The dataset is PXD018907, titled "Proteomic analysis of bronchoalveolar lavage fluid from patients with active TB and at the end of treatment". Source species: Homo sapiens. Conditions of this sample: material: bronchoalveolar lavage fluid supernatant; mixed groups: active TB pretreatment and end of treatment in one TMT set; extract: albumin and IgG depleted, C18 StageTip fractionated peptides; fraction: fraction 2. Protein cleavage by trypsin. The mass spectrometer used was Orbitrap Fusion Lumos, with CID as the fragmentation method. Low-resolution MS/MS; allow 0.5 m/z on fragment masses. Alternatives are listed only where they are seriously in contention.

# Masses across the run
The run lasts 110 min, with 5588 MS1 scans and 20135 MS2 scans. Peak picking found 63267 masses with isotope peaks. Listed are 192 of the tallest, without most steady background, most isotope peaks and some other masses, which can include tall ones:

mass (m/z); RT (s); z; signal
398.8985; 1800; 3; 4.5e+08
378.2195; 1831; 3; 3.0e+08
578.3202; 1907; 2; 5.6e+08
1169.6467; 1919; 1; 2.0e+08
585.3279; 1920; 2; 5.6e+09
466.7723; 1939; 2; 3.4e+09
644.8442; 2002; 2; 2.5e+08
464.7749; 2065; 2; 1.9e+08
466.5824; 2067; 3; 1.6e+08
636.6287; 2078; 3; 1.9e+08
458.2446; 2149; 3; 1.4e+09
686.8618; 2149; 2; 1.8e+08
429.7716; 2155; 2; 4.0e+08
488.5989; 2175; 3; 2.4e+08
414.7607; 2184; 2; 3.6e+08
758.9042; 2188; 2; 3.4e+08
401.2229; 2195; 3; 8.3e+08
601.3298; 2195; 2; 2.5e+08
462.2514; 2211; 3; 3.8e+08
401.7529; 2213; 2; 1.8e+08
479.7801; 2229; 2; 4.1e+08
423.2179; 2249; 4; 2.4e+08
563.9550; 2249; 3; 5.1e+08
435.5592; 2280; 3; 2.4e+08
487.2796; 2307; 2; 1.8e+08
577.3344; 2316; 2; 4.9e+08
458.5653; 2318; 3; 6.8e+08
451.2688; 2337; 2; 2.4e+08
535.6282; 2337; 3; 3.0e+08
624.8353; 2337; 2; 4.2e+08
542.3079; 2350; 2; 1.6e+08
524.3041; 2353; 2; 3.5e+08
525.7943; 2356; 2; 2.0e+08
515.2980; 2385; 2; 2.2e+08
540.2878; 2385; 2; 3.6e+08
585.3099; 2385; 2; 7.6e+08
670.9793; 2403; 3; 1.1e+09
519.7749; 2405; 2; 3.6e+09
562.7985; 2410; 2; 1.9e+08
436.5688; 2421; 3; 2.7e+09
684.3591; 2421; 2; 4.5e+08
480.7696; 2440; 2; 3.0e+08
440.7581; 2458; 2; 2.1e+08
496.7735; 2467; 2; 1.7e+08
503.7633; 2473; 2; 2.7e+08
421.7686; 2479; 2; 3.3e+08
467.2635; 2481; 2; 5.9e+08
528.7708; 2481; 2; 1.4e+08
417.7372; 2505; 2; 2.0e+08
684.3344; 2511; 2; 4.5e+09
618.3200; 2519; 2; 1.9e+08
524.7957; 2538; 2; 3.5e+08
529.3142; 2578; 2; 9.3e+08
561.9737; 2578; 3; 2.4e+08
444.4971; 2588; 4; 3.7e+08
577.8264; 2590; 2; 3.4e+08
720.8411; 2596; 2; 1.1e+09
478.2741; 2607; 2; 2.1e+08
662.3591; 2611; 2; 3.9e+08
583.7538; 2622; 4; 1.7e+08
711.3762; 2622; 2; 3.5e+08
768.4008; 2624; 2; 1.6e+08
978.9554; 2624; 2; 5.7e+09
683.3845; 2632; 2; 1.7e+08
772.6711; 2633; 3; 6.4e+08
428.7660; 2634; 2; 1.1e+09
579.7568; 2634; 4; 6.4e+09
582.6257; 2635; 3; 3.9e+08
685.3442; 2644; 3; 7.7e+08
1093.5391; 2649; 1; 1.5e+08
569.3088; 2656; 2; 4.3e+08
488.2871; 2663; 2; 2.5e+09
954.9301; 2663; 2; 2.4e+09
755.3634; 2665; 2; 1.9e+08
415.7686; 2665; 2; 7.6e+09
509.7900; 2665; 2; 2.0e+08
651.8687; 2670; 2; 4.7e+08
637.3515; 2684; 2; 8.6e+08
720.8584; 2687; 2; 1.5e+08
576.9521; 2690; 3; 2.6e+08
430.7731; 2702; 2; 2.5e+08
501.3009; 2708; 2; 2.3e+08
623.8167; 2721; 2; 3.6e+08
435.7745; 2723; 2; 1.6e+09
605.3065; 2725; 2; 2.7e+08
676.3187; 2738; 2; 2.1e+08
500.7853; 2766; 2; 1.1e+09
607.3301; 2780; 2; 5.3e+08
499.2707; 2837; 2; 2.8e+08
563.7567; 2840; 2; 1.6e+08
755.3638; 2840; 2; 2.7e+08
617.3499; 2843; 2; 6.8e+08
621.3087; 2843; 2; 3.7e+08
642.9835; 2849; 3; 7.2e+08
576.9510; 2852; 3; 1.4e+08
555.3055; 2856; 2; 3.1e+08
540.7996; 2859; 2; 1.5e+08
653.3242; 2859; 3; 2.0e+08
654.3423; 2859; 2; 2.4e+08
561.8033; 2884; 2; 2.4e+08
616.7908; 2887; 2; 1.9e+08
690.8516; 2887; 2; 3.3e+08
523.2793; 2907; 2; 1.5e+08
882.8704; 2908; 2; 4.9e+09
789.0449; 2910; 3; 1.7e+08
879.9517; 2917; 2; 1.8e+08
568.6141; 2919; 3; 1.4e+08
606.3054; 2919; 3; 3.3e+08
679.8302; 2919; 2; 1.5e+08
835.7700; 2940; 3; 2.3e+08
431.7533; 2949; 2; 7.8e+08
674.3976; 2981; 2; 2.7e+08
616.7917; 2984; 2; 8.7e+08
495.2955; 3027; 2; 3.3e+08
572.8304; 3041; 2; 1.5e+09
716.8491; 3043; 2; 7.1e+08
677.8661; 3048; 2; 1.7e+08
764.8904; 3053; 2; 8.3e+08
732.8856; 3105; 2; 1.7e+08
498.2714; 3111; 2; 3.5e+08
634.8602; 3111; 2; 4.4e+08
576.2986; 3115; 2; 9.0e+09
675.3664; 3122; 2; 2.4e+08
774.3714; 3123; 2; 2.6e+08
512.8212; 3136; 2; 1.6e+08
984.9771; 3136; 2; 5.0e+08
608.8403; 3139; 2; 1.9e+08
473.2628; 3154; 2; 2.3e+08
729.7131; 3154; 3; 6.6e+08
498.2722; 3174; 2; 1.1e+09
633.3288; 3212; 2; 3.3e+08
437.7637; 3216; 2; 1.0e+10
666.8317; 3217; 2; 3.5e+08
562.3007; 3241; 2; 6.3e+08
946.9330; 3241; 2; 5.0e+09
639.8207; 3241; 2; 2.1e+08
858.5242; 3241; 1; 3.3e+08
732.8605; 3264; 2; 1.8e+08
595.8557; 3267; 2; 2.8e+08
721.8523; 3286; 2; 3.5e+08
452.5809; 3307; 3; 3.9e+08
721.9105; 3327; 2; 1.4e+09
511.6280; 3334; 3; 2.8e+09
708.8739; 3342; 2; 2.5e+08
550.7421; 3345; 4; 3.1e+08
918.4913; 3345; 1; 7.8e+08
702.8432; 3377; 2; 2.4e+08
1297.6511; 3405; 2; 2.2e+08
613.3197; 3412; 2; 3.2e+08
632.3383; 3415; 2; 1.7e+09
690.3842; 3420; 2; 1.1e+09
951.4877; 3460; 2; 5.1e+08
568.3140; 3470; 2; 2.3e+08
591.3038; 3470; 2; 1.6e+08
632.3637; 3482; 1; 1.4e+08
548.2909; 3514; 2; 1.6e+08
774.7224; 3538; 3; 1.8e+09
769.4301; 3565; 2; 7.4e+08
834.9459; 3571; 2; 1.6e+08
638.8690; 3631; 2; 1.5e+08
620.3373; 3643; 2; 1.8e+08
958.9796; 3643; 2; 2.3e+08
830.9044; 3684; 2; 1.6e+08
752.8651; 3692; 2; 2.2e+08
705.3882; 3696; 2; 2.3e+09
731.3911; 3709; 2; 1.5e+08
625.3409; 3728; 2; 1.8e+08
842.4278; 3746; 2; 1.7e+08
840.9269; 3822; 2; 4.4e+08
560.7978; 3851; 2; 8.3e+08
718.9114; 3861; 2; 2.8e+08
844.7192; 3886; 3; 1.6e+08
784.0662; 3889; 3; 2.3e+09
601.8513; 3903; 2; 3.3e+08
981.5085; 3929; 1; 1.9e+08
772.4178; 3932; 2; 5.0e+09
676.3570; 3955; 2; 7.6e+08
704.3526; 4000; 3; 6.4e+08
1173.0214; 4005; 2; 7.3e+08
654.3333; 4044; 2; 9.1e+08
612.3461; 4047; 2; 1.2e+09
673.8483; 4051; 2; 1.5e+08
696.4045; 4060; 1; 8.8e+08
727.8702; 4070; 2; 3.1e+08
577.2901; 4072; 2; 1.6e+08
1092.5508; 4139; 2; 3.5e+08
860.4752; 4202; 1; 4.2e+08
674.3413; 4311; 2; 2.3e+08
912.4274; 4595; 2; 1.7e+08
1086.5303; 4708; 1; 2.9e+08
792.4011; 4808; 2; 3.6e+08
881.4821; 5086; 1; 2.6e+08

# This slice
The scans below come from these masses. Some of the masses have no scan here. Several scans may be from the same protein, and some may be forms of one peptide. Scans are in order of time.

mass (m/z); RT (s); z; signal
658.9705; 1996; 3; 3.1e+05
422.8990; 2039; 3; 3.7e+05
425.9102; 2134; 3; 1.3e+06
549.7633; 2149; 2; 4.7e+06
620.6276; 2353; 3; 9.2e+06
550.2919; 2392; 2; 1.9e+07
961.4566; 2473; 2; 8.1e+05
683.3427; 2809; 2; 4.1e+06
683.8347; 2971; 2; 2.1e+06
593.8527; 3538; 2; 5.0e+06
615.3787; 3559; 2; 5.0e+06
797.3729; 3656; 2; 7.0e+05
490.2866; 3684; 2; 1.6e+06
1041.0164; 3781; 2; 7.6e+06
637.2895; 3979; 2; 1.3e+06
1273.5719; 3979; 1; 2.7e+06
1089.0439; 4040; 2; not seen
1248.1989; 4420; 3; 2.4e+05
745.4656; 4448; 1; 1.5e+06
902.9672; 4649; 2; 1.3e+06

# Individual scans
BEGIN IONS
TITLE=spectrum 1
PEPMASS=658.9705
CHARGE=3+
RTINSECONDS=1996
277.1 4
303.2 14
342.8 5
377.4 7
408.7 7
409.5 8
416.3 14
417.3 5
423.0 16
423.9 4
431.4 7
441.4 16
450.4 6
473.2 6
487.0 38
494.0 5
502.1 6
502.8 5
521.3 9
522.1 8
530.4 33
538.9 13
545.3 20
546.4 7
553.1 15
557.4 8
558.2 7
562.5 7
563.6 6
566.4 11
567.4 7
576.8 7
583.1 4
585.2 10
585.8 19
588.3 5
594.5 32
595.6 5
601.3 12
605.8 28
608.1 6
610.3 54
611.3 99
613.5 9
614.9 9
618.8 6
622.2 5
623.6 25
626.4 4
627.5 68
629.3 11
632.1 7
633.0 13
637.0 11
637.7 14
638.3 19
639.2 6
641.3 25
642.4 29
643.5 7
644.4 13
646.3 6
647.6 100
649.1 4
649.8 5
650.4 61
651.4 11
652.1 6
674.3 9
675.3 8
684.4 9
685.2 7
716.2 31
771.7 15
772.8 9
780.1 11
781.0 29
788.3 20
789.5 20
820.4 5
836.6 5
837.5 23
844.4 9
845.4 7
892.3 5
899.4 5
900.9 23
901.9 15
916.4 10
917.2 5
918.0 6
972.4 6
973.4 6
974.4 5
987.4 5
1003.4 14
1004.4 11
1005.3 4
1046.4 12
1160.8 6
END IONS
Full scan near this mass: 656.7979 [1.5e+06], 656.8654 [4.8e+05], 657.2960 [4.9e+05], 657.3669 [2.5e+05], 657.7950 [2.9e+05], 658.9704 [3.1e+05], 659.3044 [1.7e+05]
Proposed peptides:
  (+229.16)-HADMC(+57.02)QSQNEELQR (very strong)
Source protein: Afamin (AFM, P43652)
Marked peaks:
303.2,y2
416.3,y3
417.3,y3 isotope
487.0,b6^2
502.1,y8^2
521.3,b7-H2O^2
530.4,b7^2
545.3,y4
546.4,y4 isotope
553.1,b3
566.4,y9^2
585.2,b8-H2O^2
594.5,b8^2
642.4,b9-H2O^2
646.3,y10^2
674.3,y5
684.4,b4
716.2,b10^2
780.1,b11^2
788.3,y6
844.4,b5
900.9,b13^2
916.4,y7
972.4,b6
1003.4,y8
1004.4,y8 isotope

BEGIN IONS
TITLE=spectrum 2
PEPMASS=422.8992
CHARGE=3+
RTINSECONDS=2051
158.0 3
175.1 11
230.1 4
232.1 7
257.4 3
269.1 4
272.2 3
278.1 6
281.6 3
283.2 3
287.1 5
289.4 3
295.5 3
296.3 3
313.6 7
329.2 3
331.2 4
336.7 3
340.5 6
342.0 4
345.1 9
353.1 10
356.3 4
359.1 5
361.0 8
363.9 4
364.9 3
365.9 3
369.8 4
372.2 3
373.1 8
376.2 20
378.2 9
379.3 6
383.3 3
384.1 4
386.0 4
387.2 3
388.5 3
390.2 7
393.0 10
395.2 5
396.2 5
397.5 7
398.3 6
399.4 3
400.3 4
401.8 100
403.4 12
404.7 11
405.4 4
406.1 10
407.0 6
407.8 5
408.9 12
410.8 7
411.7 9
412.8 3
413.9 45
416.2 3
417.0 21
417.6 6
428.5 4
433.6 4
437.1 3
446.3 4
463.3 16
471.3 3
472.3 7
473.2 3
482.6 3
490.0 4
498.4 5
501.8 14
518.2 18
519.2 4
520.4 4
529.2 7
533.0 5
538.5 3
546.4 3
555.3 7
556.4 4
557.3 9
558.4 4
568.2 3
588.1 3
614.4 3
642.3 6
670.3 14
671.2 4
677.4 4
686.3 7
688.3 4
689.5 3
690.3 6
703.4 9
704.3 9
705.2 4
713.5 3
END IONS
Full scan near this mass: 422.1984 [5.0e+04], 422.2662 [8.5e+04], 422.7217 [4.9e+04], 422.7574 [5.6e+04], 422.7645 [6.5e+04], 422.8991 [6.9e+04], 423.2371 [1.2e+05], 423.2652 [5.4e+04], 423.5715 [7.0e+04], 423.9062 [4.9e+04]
Proposed peptides:
  HMHIADVSK(+229.16) (very strong)
Source protein: Syntaxin-binding protein 2 (STXBP2, Q15833)
Marked peaks:
269.1,b2
353.1,b6^2
376.2,y1
378.2,a3
406.1,b3
417.0,parent-H2O^3
463.3,y2
677.4,y4

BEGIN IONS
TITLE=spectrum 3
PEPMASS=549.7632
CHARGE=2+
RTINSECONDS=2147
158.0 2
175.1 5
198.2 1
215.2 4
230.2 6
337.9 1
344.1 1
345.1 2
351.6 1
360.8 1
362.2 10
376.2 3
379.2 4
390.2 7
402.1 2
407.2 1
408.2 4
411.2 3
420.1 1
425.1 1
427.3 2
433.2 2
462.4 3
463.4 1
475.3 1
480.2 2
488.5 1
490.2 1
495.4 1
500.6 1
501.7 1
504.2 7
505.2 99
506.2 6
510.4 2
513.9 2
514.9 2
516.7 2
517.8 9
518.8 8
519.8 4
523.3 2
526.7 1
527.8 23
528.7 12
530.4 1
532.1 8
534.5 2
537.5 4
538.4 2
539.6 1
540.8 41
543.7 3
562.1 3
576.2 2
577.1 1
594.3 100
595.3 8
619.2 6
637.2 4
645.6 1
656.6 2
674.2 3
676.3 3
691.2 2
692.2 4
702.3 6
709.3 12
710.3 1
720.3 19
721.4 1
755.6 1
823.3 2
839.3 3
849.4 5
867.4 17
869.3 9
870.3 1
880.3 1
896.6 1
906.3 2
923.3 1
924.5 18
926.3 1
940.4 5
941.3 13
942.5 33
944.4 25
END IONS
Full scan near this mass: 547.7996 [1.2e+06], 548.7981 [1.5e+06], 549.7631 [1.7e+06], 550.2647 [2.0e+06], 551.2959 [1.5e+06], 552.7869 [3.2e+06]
Proposed peptides:
  (+229.16)-C(+57.02)DGGTFGR (very strong)
Source protein: Mucin-4 (MUC4, Q99102)
Marked peaks:
175.1,y1
215.2,y2-NH3
362.2,a1 or y3-NH3
379.2,y3
390.2,b1
505.2,b2
506.2,b2 isotope
540.8,parent-H2O^2
562.1,b3
576.2,y6-H2O
594.3,y6
595.3,y6 isotope
619.2,b4
691.2,y7-H2O
702.3,b5-H2O
709.3,y7
710.3,y7 isotope
720.3,b5
721.4,b5 isotope
849.4,b6-H2O
867.4,b6
924.5,b7

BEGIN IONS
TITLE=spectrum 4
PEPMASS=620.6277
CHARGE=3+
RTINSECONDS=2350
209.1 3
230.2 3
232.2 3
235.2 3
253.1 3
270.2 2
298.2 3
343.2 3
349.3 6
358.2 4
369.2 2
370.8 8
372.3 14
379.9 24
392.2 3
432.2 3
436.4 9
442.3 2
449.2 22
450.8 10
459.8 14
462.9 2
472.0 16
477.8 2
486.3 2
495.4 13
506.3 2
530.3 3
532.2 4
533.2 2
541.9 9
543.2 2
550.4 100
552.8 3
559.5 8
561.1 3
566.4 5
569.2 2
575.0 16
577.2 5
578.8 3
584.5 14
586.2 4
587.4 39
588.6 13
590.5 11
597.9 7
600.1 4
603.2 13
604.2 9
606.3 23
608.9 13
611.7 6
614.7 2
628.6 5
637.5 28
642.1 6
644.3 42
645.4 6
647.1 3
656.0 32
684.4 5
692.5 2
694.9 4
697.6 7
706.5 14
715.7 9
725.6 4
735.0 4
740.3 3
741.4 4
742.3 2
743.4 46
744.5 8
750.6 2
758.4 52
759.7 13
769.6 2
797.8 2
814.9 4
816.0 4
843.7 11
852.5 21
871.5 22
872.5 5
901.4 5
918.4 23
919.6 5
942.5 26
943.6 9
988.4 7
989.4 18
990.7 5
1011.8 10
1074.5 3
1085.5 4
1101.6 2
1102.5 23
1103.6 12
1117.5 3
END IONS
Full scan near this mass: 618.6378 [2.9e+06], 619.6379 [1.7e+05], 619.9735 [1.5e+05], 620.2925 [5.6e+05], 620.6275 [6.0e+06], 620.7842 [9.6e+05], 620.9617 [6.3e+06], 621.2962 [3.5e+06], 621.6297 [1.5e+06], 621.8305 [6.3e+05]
Proposed peptides:
  (+229.16)-LEDGVQAC(+57.02)HATGC(+57.02)GR (very strong)
Source protein: IgGFc-binding protein (FCGBP, Q9Y6R7)
Marked peaks:
232.2,y2
343.2,b1
379.9,y7^2
392.2,y3
432.2,y4-NH3
436.4,b6^2
449.2,y4
450.8,y8-H2O^2
459.8,y8^2
472.0,b7^2
495.4,y9^2
550.4,y5 or y10-H2O^2
559.5,y10^2
587.4,b3
608.9,y11^2
637.5,y12^2
644.3,b4
645.4,b4 isotope
656.0,b10^2
694.9,y13^2
706.5,b11^2
735.0,b12^2
743.4,b5
744.5,b5 isotope
758.4,y7
759.7,y14^2
814.9,b13^2
843.7,b14^2
871.5,b6
872.5,b6 isotope
918.4,y8
919.6,y8 isotope
942.5,b7
943.6,b7 isotope
989.4,y9
1102.5,b8
1103.6,b8 isotope
1117.5,y10

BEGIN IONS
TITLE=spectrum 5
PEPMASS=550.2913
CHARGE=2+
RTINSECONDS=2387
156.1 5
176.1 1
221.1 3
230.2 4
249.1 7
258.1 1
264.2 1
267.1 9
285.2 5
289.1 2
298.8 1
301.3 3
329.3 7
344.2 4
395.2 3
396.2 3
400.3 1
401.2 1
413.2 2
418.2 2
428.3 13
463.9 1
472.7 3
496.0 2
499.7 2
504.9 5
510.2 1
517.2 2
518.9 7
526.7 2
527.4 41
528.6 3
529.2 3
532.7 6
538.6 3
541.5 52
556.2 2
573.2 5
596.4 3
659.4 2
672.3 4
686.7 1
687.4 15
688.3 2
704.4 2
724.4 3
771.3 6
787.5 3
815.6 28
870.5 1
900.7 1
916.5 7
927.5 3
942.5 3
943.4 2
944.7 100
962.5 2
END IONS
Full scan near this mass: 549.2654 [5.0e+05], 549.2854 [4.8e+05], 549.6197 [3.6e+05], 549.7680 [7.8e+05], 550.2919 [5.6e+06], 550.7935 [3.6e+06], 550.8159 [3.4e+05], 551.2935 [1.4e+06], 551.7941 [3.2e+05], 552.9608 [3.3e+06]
Proposed peptides:
  (+229.16)-VVVC(+57.02)QEH (very strong)
Source protein: IgGFc-binding protein (FCGBP, Q9Y6R7)
Marked peaks:
156.1,y1
267.1,y2-H2O
285.2,y2
301.3,a1
329.3,b1
395.2,y3-H2O
396.2,y3-NH3
413.2,y3
428.3,b2
527.4,b3
528.6,b3 isotope
541.5,parent-H2O^2
573.2,y4
659.4,a4
672.3,y5
687.4,b4
688.3,b4 isotope
771.3,y6
787.5,a5
815.6,b5
916.5,a6
927.5,b6-NH3
944.7,b6

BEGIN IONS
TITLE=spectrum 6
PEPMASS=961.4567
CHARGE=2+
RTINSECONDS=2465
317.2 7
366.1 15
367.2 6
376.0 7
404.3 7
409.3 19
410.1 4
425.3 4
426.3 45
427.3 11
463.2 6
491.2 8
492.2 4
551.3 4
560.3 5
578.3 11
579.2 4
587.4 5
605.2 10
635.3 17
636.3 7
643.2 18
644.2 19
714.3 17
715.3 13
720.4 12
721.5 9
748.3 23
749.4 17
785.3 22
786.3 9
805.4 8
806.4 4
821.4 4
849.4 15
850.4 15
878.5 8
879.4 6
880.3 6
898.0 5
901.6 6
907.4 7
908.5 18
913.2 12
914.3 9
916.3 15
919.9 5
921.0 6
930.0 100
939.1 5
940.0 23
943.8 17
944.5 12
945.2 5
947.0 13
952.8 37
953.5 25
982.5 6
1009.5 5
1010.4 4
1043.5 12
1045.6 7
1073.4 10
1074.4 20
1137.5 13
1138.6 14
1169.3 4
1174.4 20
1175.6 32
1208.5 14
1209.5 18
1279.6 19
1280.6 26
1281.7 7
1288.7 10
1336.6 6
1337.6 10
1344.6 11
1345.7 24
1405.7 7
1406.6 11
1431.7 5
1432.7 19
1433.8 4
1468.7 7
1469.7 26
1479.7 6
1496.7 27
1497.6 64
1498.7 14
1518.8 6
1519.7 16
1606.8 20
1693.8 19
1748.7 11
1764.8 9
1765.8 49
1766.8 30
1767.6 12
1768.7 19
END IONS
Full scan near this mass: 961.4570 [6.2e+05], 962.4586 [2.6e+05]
Proposed peptides:
  (+229.16)-SSSSGLTC(+57.02)QAAGC(+57.02)PPGR (very strong)
Source protein: IgGFc-binding protein (FCGBP, Q9Y6R7)
Marked peaks:
317.2,b1
376.0,a2
404.3,b2
409.3,y4-NH3
410.1,y4-NH3 isotope
426.3,y4
427.3,y4 isotope
463.2,a3
491.2,b3
560.3,b4-H2O
578.3,b4
579.2,b4 isotope
635.3,b5
636.3,b5 isotope
643.2,y6
644.2,y12^2
714.3,y7
720.4,a6
748.3,b6
785.3,y8
786.3,y8 isotope
821.4,a7
849.4,b7
952.8,parent-H2O^2
1009.5,b8
1073.4,y10
1137.5,b9
1174.4,y11
1208.5,b10
1279.6,b11
1336.6,b12
1344.6,y13
1431.7,y14
1496.7,b13

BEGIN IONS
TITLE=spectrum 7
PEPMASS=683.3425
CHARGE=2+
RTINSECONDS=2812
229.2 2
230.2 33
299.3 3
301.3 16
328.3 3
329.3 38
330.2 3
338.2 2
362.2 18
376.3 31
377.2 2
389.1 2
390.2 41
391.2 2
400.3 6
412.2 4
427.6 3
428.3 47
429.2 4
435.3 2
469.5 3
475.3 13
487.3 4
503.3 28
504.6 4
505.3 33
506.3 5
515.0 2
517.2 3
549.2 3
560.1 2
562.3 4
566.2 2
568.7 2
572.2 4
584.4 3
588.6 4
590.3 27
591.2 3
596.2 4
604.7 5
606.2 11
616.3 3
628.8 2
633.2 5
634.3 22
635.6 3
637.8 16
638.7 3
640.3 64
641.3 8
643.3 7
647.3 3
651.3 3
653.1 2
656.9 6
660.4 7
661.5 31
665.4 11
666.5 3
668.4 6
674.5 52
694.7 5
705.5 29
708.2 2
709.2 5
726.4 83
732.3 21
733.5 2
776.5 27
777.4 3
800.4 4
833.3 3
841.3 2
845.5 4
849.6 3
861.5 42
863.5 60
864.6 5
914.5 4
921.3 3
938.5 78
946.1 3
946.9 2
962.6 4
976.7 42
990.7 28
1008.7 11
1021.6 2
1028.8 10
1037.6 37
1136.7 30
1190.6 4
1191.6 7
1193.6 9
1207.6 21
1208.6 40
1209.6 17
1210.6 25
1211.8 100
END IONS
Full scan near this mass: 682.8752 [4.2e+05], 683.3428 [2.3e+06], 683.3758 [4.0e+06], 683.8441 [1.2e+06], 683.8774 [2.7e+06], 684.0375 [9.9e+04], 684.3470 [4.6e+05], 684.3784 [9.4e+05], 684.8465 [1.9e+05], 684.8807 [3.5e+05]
Proposed peptides:
  (+229.16)-VVPDC(+57.02)NNYR (very strong)
Source protein: Phosphatidylethanolamine-binding protein 4 (PEBP4, Q96S96)
Marked peaks:
301.3,a1
329.3,b1
338.2,y2
400.3,a2
428.3,b2
429.2,b2 isotope
435.3,y3-NH3
640.3,b4
641.3,b4 isotope
674.5,parent-H2O^2
726.4,y5
800.4,b5
841.3,y6
914.5,b6
938.5,y7
1028.8,b7
1037.6,y8
1191.6,b8

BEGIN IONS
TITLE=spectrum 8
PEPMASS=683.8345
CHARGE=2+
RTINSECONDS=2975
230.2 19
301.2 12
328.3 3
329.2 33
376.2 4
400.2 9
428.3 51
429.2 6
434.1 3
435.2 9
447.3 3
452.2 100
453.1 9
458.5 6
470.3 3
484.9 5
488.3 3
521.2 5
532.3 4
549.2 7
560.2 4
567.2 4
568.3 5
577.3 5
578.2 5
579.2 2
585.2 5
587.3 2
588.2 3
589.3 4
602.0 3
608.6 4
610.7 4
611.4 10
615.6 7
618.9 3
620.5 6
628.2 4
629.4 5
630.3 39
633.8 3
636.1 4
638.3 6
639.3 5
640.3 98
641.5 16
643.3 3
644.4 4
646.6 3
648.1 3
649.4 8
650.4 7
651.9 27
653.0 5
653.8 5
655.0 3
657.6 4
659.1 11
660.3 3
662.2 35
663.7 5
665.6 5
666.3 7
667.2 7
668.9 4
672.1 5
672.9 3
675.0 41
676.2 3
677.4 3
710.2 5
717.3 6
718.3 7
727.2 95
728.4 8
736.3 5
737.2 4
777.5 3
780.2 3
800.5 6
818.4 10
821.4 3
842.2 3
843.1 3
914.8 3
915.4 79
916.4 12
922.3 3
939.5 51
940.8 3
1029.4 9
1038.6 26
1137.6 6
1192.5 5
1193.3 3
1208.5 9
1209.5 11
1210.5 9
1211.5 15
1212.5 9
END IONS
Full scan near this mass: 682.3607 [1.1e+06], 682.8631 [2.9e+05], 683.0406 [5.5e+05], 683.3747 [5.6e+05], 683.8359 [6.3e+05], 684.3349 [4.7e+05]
Against scan 7, this peptide measures about 0.98 Da heavier. Shared peaks include that scan's b1, b2, b4 and b5.
Proposed peptides:
  (+229.16)-VVPDC(+57.02)N(+0.98)NYR (very strong)
Source protein: Phosphatidylethanolamine-binding protein 4 (PEBP4, Q96S96)
Marked peaks:
301.2,a1
329.2,b1
400.2,a2
428.3,b2
429.2,b2 isotope
435.2,y3-NH3
452.2,y3
453.1,y3 isotope
567.2,y4
640.3,b4
641.5,b4 isotope
675.0,parent-H2O^2
710.2,y5-NH3
727.2,y5
728.4,y5 isotope
800.5,b5
842.2,y6
915.4,b6
916.4,b6 isotope
922.3,y7-NH3
939.5,y7
1029.4,b7
1038.6,y8
1192.5,b8
1193.3,b8 isotope

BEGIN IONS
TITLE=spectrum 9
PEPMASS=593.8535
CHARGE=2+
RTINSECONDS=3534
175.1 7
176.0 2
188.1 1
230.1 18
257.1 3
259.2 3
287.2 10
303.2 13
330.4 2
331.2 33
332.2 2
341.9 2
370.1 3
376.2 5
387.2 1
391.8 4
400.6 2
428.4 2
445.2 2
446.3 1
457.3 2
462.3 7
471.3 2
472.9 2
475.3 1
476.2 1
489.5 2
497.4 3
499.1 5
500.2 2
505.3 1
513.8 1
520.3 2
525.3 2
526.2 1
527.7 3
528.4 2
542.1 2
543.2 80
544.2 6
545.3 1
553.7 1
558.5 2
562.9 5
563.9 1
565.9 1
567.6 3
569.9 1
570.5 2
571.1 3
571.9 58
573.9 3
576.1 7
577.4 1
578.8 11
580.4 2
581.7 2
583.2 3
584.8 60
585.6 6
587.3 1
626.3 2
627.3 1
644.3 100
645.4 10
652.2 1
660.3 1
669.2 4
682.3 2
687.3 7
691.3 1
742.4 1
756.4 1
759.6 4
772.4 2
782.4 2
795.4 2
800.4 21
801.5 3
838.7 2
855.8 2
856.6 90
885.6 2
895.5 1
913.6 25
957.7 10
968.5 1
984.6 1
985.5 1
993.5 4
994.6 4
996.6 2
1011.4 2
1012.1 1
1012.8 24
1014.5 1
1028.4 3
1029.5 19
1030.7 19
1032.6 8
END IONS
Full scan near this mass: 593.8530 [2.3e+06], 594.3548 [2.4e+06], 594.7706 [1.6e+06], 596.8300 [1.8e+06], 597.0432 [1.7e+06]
Proposed peptides:
  (+229.16)-TPDGSLLVR (very strong)
Source protein: IgGFc-binding protein (FCGBP, Q9Y6R7)
Marked peaks:
175.1,y1
257.1,y2-NH3
303.2,a1
331.2,b1
525.3,b3-H2O
543.2,b3
544.2,b3 isotope
584.8,parent-H2O^2
644.3,y6
645.4,y6 isotope
669.2,b5-H2O
687.3,b5
759.6,y7
772.4,a6
800.4,b6
801.5,b6 isotope
856.6,y8
913.6,b7
994.6,b8-H2O
1012.8,b8

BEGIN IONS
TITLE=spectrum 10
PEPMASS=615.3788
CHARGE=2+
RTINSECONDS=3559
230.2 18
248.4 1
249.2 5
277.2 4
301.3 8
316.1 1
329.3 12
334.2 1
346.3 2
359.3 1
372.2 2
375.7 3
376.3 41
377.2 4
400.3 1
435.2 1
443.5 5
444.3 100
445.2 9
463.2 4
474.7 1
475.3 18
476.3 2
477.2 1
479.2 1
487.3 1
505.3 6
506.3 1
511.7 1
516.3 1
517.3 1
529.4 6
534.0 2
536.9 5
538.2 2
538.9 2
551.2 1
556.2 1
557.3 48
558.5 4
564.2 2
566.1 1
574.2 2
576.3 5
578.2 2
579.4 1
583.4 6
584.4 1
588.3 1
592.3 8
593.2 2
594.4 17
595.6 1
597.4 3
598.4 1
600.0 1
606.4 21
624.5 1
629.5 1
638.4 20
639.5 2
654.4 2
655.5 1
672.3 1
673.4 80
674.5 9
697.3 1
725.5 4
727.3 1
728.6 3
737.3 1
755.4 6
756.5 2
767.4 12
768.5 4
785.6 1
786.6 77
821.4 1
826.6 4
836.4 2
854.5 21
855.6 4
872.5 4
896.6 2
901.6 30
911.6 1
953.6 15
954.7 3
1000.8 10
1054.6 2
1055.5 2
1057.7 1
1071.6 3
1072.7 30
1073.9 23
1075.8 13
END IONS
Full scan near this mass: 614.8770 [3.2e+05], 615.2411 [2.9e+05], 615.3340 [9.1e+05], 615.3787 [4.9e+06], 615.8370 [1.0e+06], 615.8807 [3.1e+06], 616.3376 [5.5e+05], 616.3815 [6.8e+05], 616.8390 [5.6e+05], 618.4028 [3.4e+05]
Proposed peptides:
  (+229.16)-VDLPAEK(+229.16) (very strong)
Source protein: IgGFc-binding protein (FCGBP, Q9Y6R7)
Marked peaks:
301.3,a1
329.3,b1
376.3,y1
377.2,y1 isotope
444.3,b2
445.2,b2 isotope
505.3,y2
506.3,y2 isotope
529.4,a3
557.3,b3
558.5,b3 isotope
576.3,y3
606.4,parent-H2O^2
673.4,y4
674.5,y4 isotope
725.5,b5
786.6,y5
826.6,a6
854.5,b6
855.6,b6 isotope
901.6,y6

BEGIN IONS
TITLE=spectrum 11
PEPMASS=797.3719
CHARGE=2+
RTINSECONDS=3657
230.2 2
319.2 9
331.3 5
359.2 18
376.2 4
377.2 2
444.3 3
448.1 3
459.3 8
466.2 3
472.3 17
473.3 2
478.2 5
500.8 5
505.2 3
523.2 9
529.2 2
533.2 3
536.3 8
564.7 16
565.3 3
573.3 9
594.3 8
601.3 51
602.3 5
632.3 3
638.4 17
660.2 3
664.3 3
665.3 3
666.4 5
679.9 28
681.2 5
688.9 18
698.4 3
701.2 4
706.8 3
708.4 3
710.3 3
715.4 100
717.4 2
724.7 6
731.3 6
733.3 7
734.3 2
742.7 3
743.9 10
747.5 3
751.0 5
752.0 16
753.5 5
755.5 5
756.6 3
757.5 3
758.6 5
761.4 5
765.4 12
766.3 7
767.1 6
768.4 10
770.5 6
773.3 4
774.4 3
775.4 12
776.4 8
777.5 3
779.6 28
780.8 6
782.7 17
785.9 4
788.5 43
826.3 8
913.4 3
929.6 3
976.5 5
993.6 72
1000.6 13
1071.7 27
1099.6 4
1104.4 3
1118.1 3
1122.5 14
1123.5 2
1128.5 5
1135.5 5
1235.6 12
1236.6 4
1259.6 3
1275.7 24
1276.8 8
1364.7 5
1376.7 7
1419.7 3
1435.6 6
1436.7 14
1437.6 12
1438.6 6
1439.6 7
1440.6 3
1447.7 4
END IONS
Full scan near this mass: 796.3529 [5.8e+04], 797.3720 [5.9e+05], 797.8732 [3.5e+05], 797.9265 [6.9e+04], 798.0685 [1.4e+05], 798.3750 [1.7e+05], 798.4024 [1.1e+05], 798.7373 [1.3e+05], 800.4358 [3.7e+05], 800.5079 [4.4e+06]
Proposed peptides:
  (+229.16)-ELEPQSWC(+57.02)C(+57.02)R (very strong)
Source protein: Mucin-4 (MUC4, Q99102)
Marked peaks:
331.3,a1
359.2,b1
444.3,a2
472.3,b2
473.3,b2 isotope
478.2,y3-NH3
573.3,a3
601.3,b3
602.3,b3 isotope
664.3,y4-NH3
681.2,y4
698.4,b4
768.4,y5
788.5,parent-H2O^2
826.3,b5
913.4,b6
993.6,y7
1099.6,b7
1104.4,y8-H2O
1122.5,y8
1123.5,y8 isotope
1235.6,y9
1236.6,y9 isotope
1259.6,b8
1419.7,b9

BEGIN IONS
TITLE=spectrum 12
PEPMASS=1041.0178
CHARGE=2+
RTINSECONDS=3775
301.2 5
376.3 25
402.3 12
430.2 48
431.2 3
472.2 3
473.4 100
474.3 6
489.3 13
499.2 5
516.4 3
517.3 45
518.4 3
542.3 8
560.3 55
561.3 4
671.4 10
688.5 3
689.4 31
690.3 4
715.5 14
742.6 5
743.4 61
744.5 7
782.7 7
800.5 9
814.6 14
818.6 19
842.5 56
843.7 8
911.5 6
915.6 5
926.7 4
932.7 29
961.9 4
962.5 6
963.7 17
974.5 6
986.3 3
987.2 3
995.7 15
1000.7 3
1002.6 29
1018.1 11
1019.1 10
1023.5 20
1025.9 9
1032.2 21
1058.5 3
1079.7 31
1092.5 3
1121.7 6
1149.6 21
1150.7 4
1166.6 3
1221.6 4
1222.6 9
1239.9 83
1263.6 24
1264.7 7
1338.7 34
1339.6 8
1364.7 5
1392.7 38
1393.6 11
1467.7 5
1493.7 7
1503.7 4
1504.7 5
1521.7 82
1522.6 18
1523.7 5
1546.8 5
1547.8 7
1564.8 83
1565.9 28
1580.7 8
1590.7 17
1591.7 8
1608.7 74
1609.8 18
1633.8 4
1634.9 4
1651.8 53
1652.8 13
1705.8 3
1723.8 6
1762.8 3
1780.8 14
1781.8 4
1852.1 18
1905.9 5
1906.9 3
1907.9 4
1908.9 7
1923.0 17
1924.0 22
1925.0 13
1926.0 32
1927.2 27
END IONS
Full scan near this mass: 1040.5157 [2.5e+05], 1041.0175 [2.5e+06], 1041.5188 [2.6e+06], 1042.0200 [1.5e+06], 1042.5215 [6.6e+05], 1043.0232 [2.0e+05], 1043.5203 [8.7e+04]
Proposed peptides:
  (+229.16)-AESPEVC(+57.02)FNEESPK(+229.16) (very strong)
Source protein: Afamin (AFM, P43652)
Marked peaks:
301.2,b1
376.3,y1
402.3,a2
430.2,b2
431.2,b2 isotope
473.4,y2
474.3,y2 isotope
489.3,a3
499.2,b3-H2O
517.3,b3
518.4,b3 isotope
542.3,y3-H2O
560.3,y3
561.3,y3 isotope
671.4,y4-H2O
689.4,y4
690.3,y4 isotope
715.5,a5
743.4,b5
744.5,b5 isotope
800.5,y5-H2O
814.6,a6
818.6,y5
842.5,b6
843.7,b6 isotope
915.6,y6-NH3
932.7,y6
974.5,a7
1002.6,b7
1032.2,parent-H2O^2
1079.7,y7
1149.6,b8
1150.7,b8 isotope
1221.6,y8-H2O
1222.6,y8-NH3
1263.6,b9
1264.7,b9 isotope
1338.7,y9
1339.6,y9 isotope
1364.7,a10
1392.7,b10
1393.6,b10 isotope
1467.7,y10
1493.7,a11
1503.7,b11-H2O
1504.7,b11-NH3
1521.7,b11
1522.6,b11 isotope
1546.8,y11-H2O
1547.8,y11-NH3
1564.8,y11
1565.9,y11 isotope
1580.7,a12
1590.7,b12-H2O
1608.7,b12
1609.8,b12 isotope
1633.8,y12-H2O
1651.8,y12
1652.8,y12 isotope
1705.8,b13
1762.8,y13-H2O
1780.8,y13
1781.8,y13 isotope

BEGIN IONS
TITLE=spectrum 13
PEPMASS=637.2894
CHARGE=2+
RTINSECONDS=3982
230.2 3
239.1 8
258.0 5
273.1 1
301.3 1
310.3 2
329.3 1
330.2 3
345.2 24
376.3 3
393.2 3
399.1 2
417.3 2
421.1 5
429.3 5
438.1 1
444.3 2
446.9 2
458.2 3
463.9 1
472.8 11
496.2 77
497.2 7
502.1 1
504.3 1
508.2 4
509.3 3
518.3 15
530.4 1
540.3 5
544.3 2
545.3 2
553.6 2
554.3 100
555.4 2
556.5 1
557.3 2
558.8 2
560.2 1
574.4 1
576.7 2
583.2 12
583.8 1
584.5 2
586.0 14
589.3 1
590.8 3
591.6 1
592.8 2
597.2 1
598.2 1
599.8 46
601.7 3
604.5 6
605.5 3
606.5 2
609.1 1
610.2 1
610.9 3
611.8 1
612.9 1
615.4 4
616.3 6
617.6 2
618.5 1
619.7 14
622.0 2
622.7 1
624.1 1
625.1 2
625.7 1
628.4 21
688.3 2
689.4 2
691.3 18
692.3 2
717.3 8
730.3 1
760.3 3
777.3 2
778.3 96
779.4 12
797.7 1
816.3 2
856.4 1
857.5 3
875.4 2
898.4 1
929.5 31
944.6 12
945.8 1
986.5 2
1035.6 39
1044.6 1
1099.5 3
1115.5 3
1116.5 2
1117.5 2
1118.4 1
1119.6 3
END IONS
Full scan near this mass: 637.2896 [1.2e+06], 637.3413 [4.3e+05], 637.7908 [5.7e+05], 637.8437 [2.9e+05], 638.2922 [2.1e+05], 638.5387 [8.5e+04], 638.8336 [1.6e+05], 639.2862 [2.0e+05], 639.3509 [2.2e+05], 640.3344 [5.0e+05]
Proposed peptides:
  (+229.16)-AQDFSPC(+57.02)YG (very strong)
Source protein: IgGFc-binding protein (FCGBP, Q9Y6R7)
Marked peaks:
239.1,y2
429.3,b2
496.2,y4
497.2,y4 isotope
544.3,b3
583.2,y5
628.4,parent-H2O^2
691.3,b4
692.3,b4 isotope
760.3,b5-H2O
778.3,b5
779.4,b5 isotope
857.5,b6-H2O
1035.6,b7

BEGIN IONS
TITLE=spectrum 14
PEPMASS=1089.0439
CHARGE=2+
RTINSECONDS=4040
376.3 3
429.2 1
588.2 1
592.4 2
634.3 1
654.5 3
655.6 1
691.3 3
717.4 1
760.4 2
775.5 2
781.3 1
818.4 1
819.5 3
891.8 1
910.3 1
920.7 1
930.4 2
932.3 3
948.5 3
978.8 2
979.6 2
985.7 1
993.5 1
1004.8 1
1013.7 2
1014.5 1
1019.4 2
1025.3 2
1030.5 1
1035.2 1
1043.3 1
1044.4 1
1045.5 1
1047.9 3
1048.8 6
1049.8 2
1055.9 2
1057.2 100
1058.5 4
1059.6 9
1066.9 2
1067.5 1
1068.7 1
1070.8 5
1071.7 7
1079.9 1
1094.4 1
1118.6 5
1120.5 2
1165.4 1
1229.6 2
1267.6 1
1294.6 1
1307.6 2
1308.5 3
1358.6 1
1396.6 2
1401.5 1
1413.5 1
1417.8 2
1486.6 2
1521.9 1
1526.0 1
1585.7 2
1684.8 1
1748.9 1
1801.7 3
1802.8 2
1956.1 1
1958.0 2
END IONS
Proposed peptides:
  (+229.16)-AQYVQEATFEEM(+15.99)EK(+229.16) (very strong)
Source protein: Afamin (AFM, P43652)
Marked peaks:
376.3,y1
691.3,b4
819.5,b5
948.5,b6
1057.2,y6
1801.7,b13
1802.8,b13 isotope

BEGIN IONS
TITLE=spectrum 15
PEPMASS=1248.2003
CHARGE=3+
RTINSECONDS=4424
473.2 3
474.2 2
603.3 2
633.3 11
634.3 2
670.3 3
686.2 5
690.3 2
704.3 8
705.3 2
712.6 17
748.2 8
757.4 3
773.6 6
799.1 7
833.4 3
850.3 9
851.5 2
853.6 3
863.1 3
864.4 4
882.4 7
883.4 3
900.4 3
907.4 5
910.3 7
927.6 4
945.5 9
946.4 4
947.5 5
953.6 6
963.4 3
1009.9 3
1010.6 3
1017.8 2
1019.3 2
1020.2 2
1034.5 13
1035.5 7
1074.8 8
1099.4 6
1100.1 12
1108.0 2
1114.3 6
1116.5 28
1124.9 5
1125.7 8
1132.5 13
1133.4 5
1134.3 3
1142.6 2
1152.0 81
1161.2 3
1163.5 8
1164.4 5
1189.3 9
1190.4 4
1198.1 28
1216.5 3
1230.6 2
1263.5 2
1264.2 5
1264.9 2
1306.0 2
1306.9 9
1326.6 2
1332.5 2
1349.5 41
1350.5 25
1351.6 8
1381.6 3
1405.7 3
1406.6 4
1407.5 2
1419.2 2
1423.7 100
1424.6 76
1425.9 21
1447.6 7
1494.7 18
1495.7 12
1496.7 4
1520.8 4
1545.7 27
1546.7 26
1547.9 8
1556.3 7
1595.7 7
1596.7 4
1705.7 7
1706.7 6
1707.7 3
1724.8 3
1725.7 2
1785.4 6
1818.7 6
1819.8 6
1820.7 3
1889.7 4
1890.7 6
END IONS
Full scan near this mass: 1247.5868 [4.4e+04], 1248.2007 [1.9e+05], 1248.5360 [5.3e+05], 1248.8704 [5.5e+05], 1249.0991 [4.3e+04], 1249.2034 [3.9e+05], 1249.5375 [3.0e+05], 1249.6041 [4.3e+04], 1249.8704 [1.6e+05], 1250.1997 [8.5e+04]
Proposed peptides:
  (+229.16)-GC(+57.02)GEGC(+57.02)GPQGC(+57.02)PVC(+57.02)LAEETAPYESNEAC(+57.02)GQLR (very strong)
Source protein: IgGFc-binding protein (FCGBP, Q9Y6R7)
Marked peaks:
473.2,y4
633.3,y5 or b4
690.3,b5
704.3,y6
705.3,y6 isotope
712.6,y12^2
748.2,y13^2
833.4,y7
850.3,b6
851.5,b6 isotope
907.4,b7
927.6,y16^2
945.5,b16^2
947.5,y8
1009.9,b17^2
1034.5,y9
1035.5,y9 isotope
1074.8,b18^2
1099.4,y19^2
1132.5,b9
1133.4,b9 isotope
1163.5,y10
1164.4,y10 isotope
1189.3,y21-NH3^2 or b10
1326.6,y11
1332.5,b11-NH3
1349.5,b11
1350.5,b11 isotope
1405.7,y12-H2O
1406.6,y12-NH3
1407.5,y12-NH3 isotope
1423.7,y12
1424.6,y12 isotope
1494.7,y13
1495.7,y13 isotope
1545.7,b13
1546.7,b13 isotope
1595.7,y14
1596.7,y14 isotope
1705.7,b14
1724.8,y15
1725.7,y15 isotope
1818.7,b15
1819.8,b15 isotope

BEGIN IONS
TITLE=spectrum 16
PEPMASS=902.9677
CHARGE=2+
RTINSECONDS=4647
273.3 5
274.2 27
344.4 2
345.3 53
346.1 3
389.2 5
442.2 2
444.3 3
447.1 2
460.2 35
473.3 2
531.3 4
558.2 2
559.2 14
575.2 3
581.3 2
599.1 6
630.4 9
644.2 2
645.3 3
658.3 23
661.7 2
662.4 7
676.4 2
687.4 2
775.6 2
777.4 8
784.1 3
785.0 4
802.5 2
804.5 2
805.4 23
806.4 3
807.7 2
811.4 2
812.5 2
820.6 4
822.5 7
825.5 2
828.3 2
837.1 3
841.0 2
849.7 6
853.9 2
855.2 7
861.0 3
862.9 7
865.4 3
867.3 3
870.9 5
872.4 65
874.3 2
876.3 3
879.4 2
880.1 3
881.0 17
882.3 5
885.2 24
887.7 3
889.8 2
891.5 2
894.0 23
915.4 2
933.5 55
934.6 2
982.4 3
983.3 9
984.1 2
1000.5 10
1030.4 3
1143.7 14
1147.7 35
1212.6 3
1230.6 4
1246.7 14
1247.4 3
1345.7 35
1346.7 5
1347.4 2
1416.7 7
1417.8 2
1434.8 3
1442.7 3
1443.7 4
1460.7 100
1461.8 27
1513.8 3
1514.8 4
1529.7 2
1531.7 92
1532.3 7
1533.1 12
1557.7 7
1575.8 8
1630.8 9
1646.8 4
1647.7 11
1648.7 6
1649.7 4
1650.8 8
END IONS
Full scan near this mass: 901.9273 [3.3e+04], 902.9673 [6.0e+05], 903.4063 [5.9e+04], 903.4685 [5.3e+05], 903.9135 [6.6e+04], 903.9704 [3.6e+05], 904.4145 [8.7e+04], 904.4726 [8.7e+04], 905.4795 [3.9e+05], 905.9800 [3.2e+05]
Proposed peptides:
  (+229.16)-N(+0.98)DVVFQPISGEDVR (very strong)
Source protein: Mucin-4 (MUC4, Q99102)
Marked peaks:
274.2,y2
345.3,b1
389.2,y3
442.2,b2-H2O
460.2,b2
531.3,a3
558.2,y5-NH3
559.2,b3
575.2,y5
630.4,a4
645.3,y6-NH3
658.3,b4
662.4,y6
777.4,a5
805.4,b5
806.4,b5 isotope
872.4,y8
894.0,parent-H2O^2
915.4,b6-H2O
933.5,b6
934.6,b6 isotope
982.4,y9-H2O
1000.5,y9
1030.4,b7
1143.7,b8
1147.7,y10
1212.6,b9-H2O
1230.6,b9
1246.7,y11
1345.7,y12
1346.7,y12 isotope
1416.7,b11
1417.8,b11 isotope
1442.7,y13-H2O
1443.7,y13-NH3
1460.7,y13
1461.8,y13 isotope
1513.8,b12-H2O
1514.8,b12-NH3
1531.7,b12
1630.8,b13

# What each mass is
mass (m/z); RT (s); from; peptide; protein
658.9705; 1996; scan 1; (+229.16)-HADMC(+57.02)QSQNEELQR; AFM
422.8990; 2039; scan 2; HMHIADVSK(+229.16); STXBP2
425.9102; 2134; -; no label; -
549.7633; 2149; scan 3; (+229.16)-C(+57.02)DGGTFGR; MUC4
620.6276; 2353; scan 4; (+229.16)-LEDGVQAC(+57.02)HATGC(+57.02)GR; FCGBP
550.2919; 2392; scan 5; (+229.16)-VVVC(+57.02)QEH; FCGBP
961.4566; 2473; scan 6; (+229.16)-SSSSGLTC(+57.02)QAAGC(+57.02)PPGR; FCGBP
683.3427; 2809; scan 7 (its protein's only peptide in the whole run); (+229.16)-VVPDC(+57.02)NNYR; PEBP4 (rests on one peptide)
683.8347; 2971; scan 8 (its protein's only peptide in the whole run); (+229.16)-VVPDC(+57.02)N(+0.98)NYR; PEBP4 (rests on one peptide)
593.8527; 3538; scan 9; (+229.16)-TPDGSLLVR; FCGBP
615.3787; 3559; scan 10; (+229.16)-VDLPAEK(+229.16); FCGBP
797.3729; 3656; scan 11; (+229.16)-ELEPQSWC(+57.02)C(+57.02)R; MUC4
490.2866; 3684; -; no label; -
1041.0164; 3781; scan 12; (+229.16)-AESPEVC(+57.02)FNEESPK(+229.16); AFM
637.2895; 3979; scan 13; (+229.16)-AQDFSPC(+57.02)YG; FCGBP
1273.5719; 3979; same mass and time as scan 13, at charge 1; (+229.16)-AQDFSPC(+57.02)YG; FCGBP
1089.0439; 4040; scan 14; (+229.16)-AQYVQEATFEEM(+15.99)EK(+229.16); AFM
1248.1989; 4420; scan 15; (+229.16)-GC(+57.02)GEGC(+57.02)GPQGC(+57.02)PVC(+57.02)LAEETAPYESNEAC(+57.02)GQLR; FCGBP
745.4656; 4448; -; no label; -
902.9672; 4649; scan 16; (+229.16)-N(+0.98)DVVFQPISGEDVR; MUC4

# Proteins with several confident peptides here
- Scans 1, 12 and 14: 3 peptides of Afamin (AFM, P43652). These scans cover residues 52-65, 532-545 and 583-596 of its 599 residues.
- Scans 3, 11 and 16: 3 peptides of Mucin-4 (MUC4, Q99102). These scans cover residues 4644-4653, 5062-5069 and 5273-5286 of its 5412 residues.
- Scans 4, 5, 6, 9, 10, 13 and 15: 7 peptides of IgGFc-binding protein (FCGBP, Q9Y6R7). These scans cover residues 2817-2823, 4841-4855, 5023-5054, 5201-5217, 5318-5324, 5333-5341 and 5397-5405 of its 5405 residues.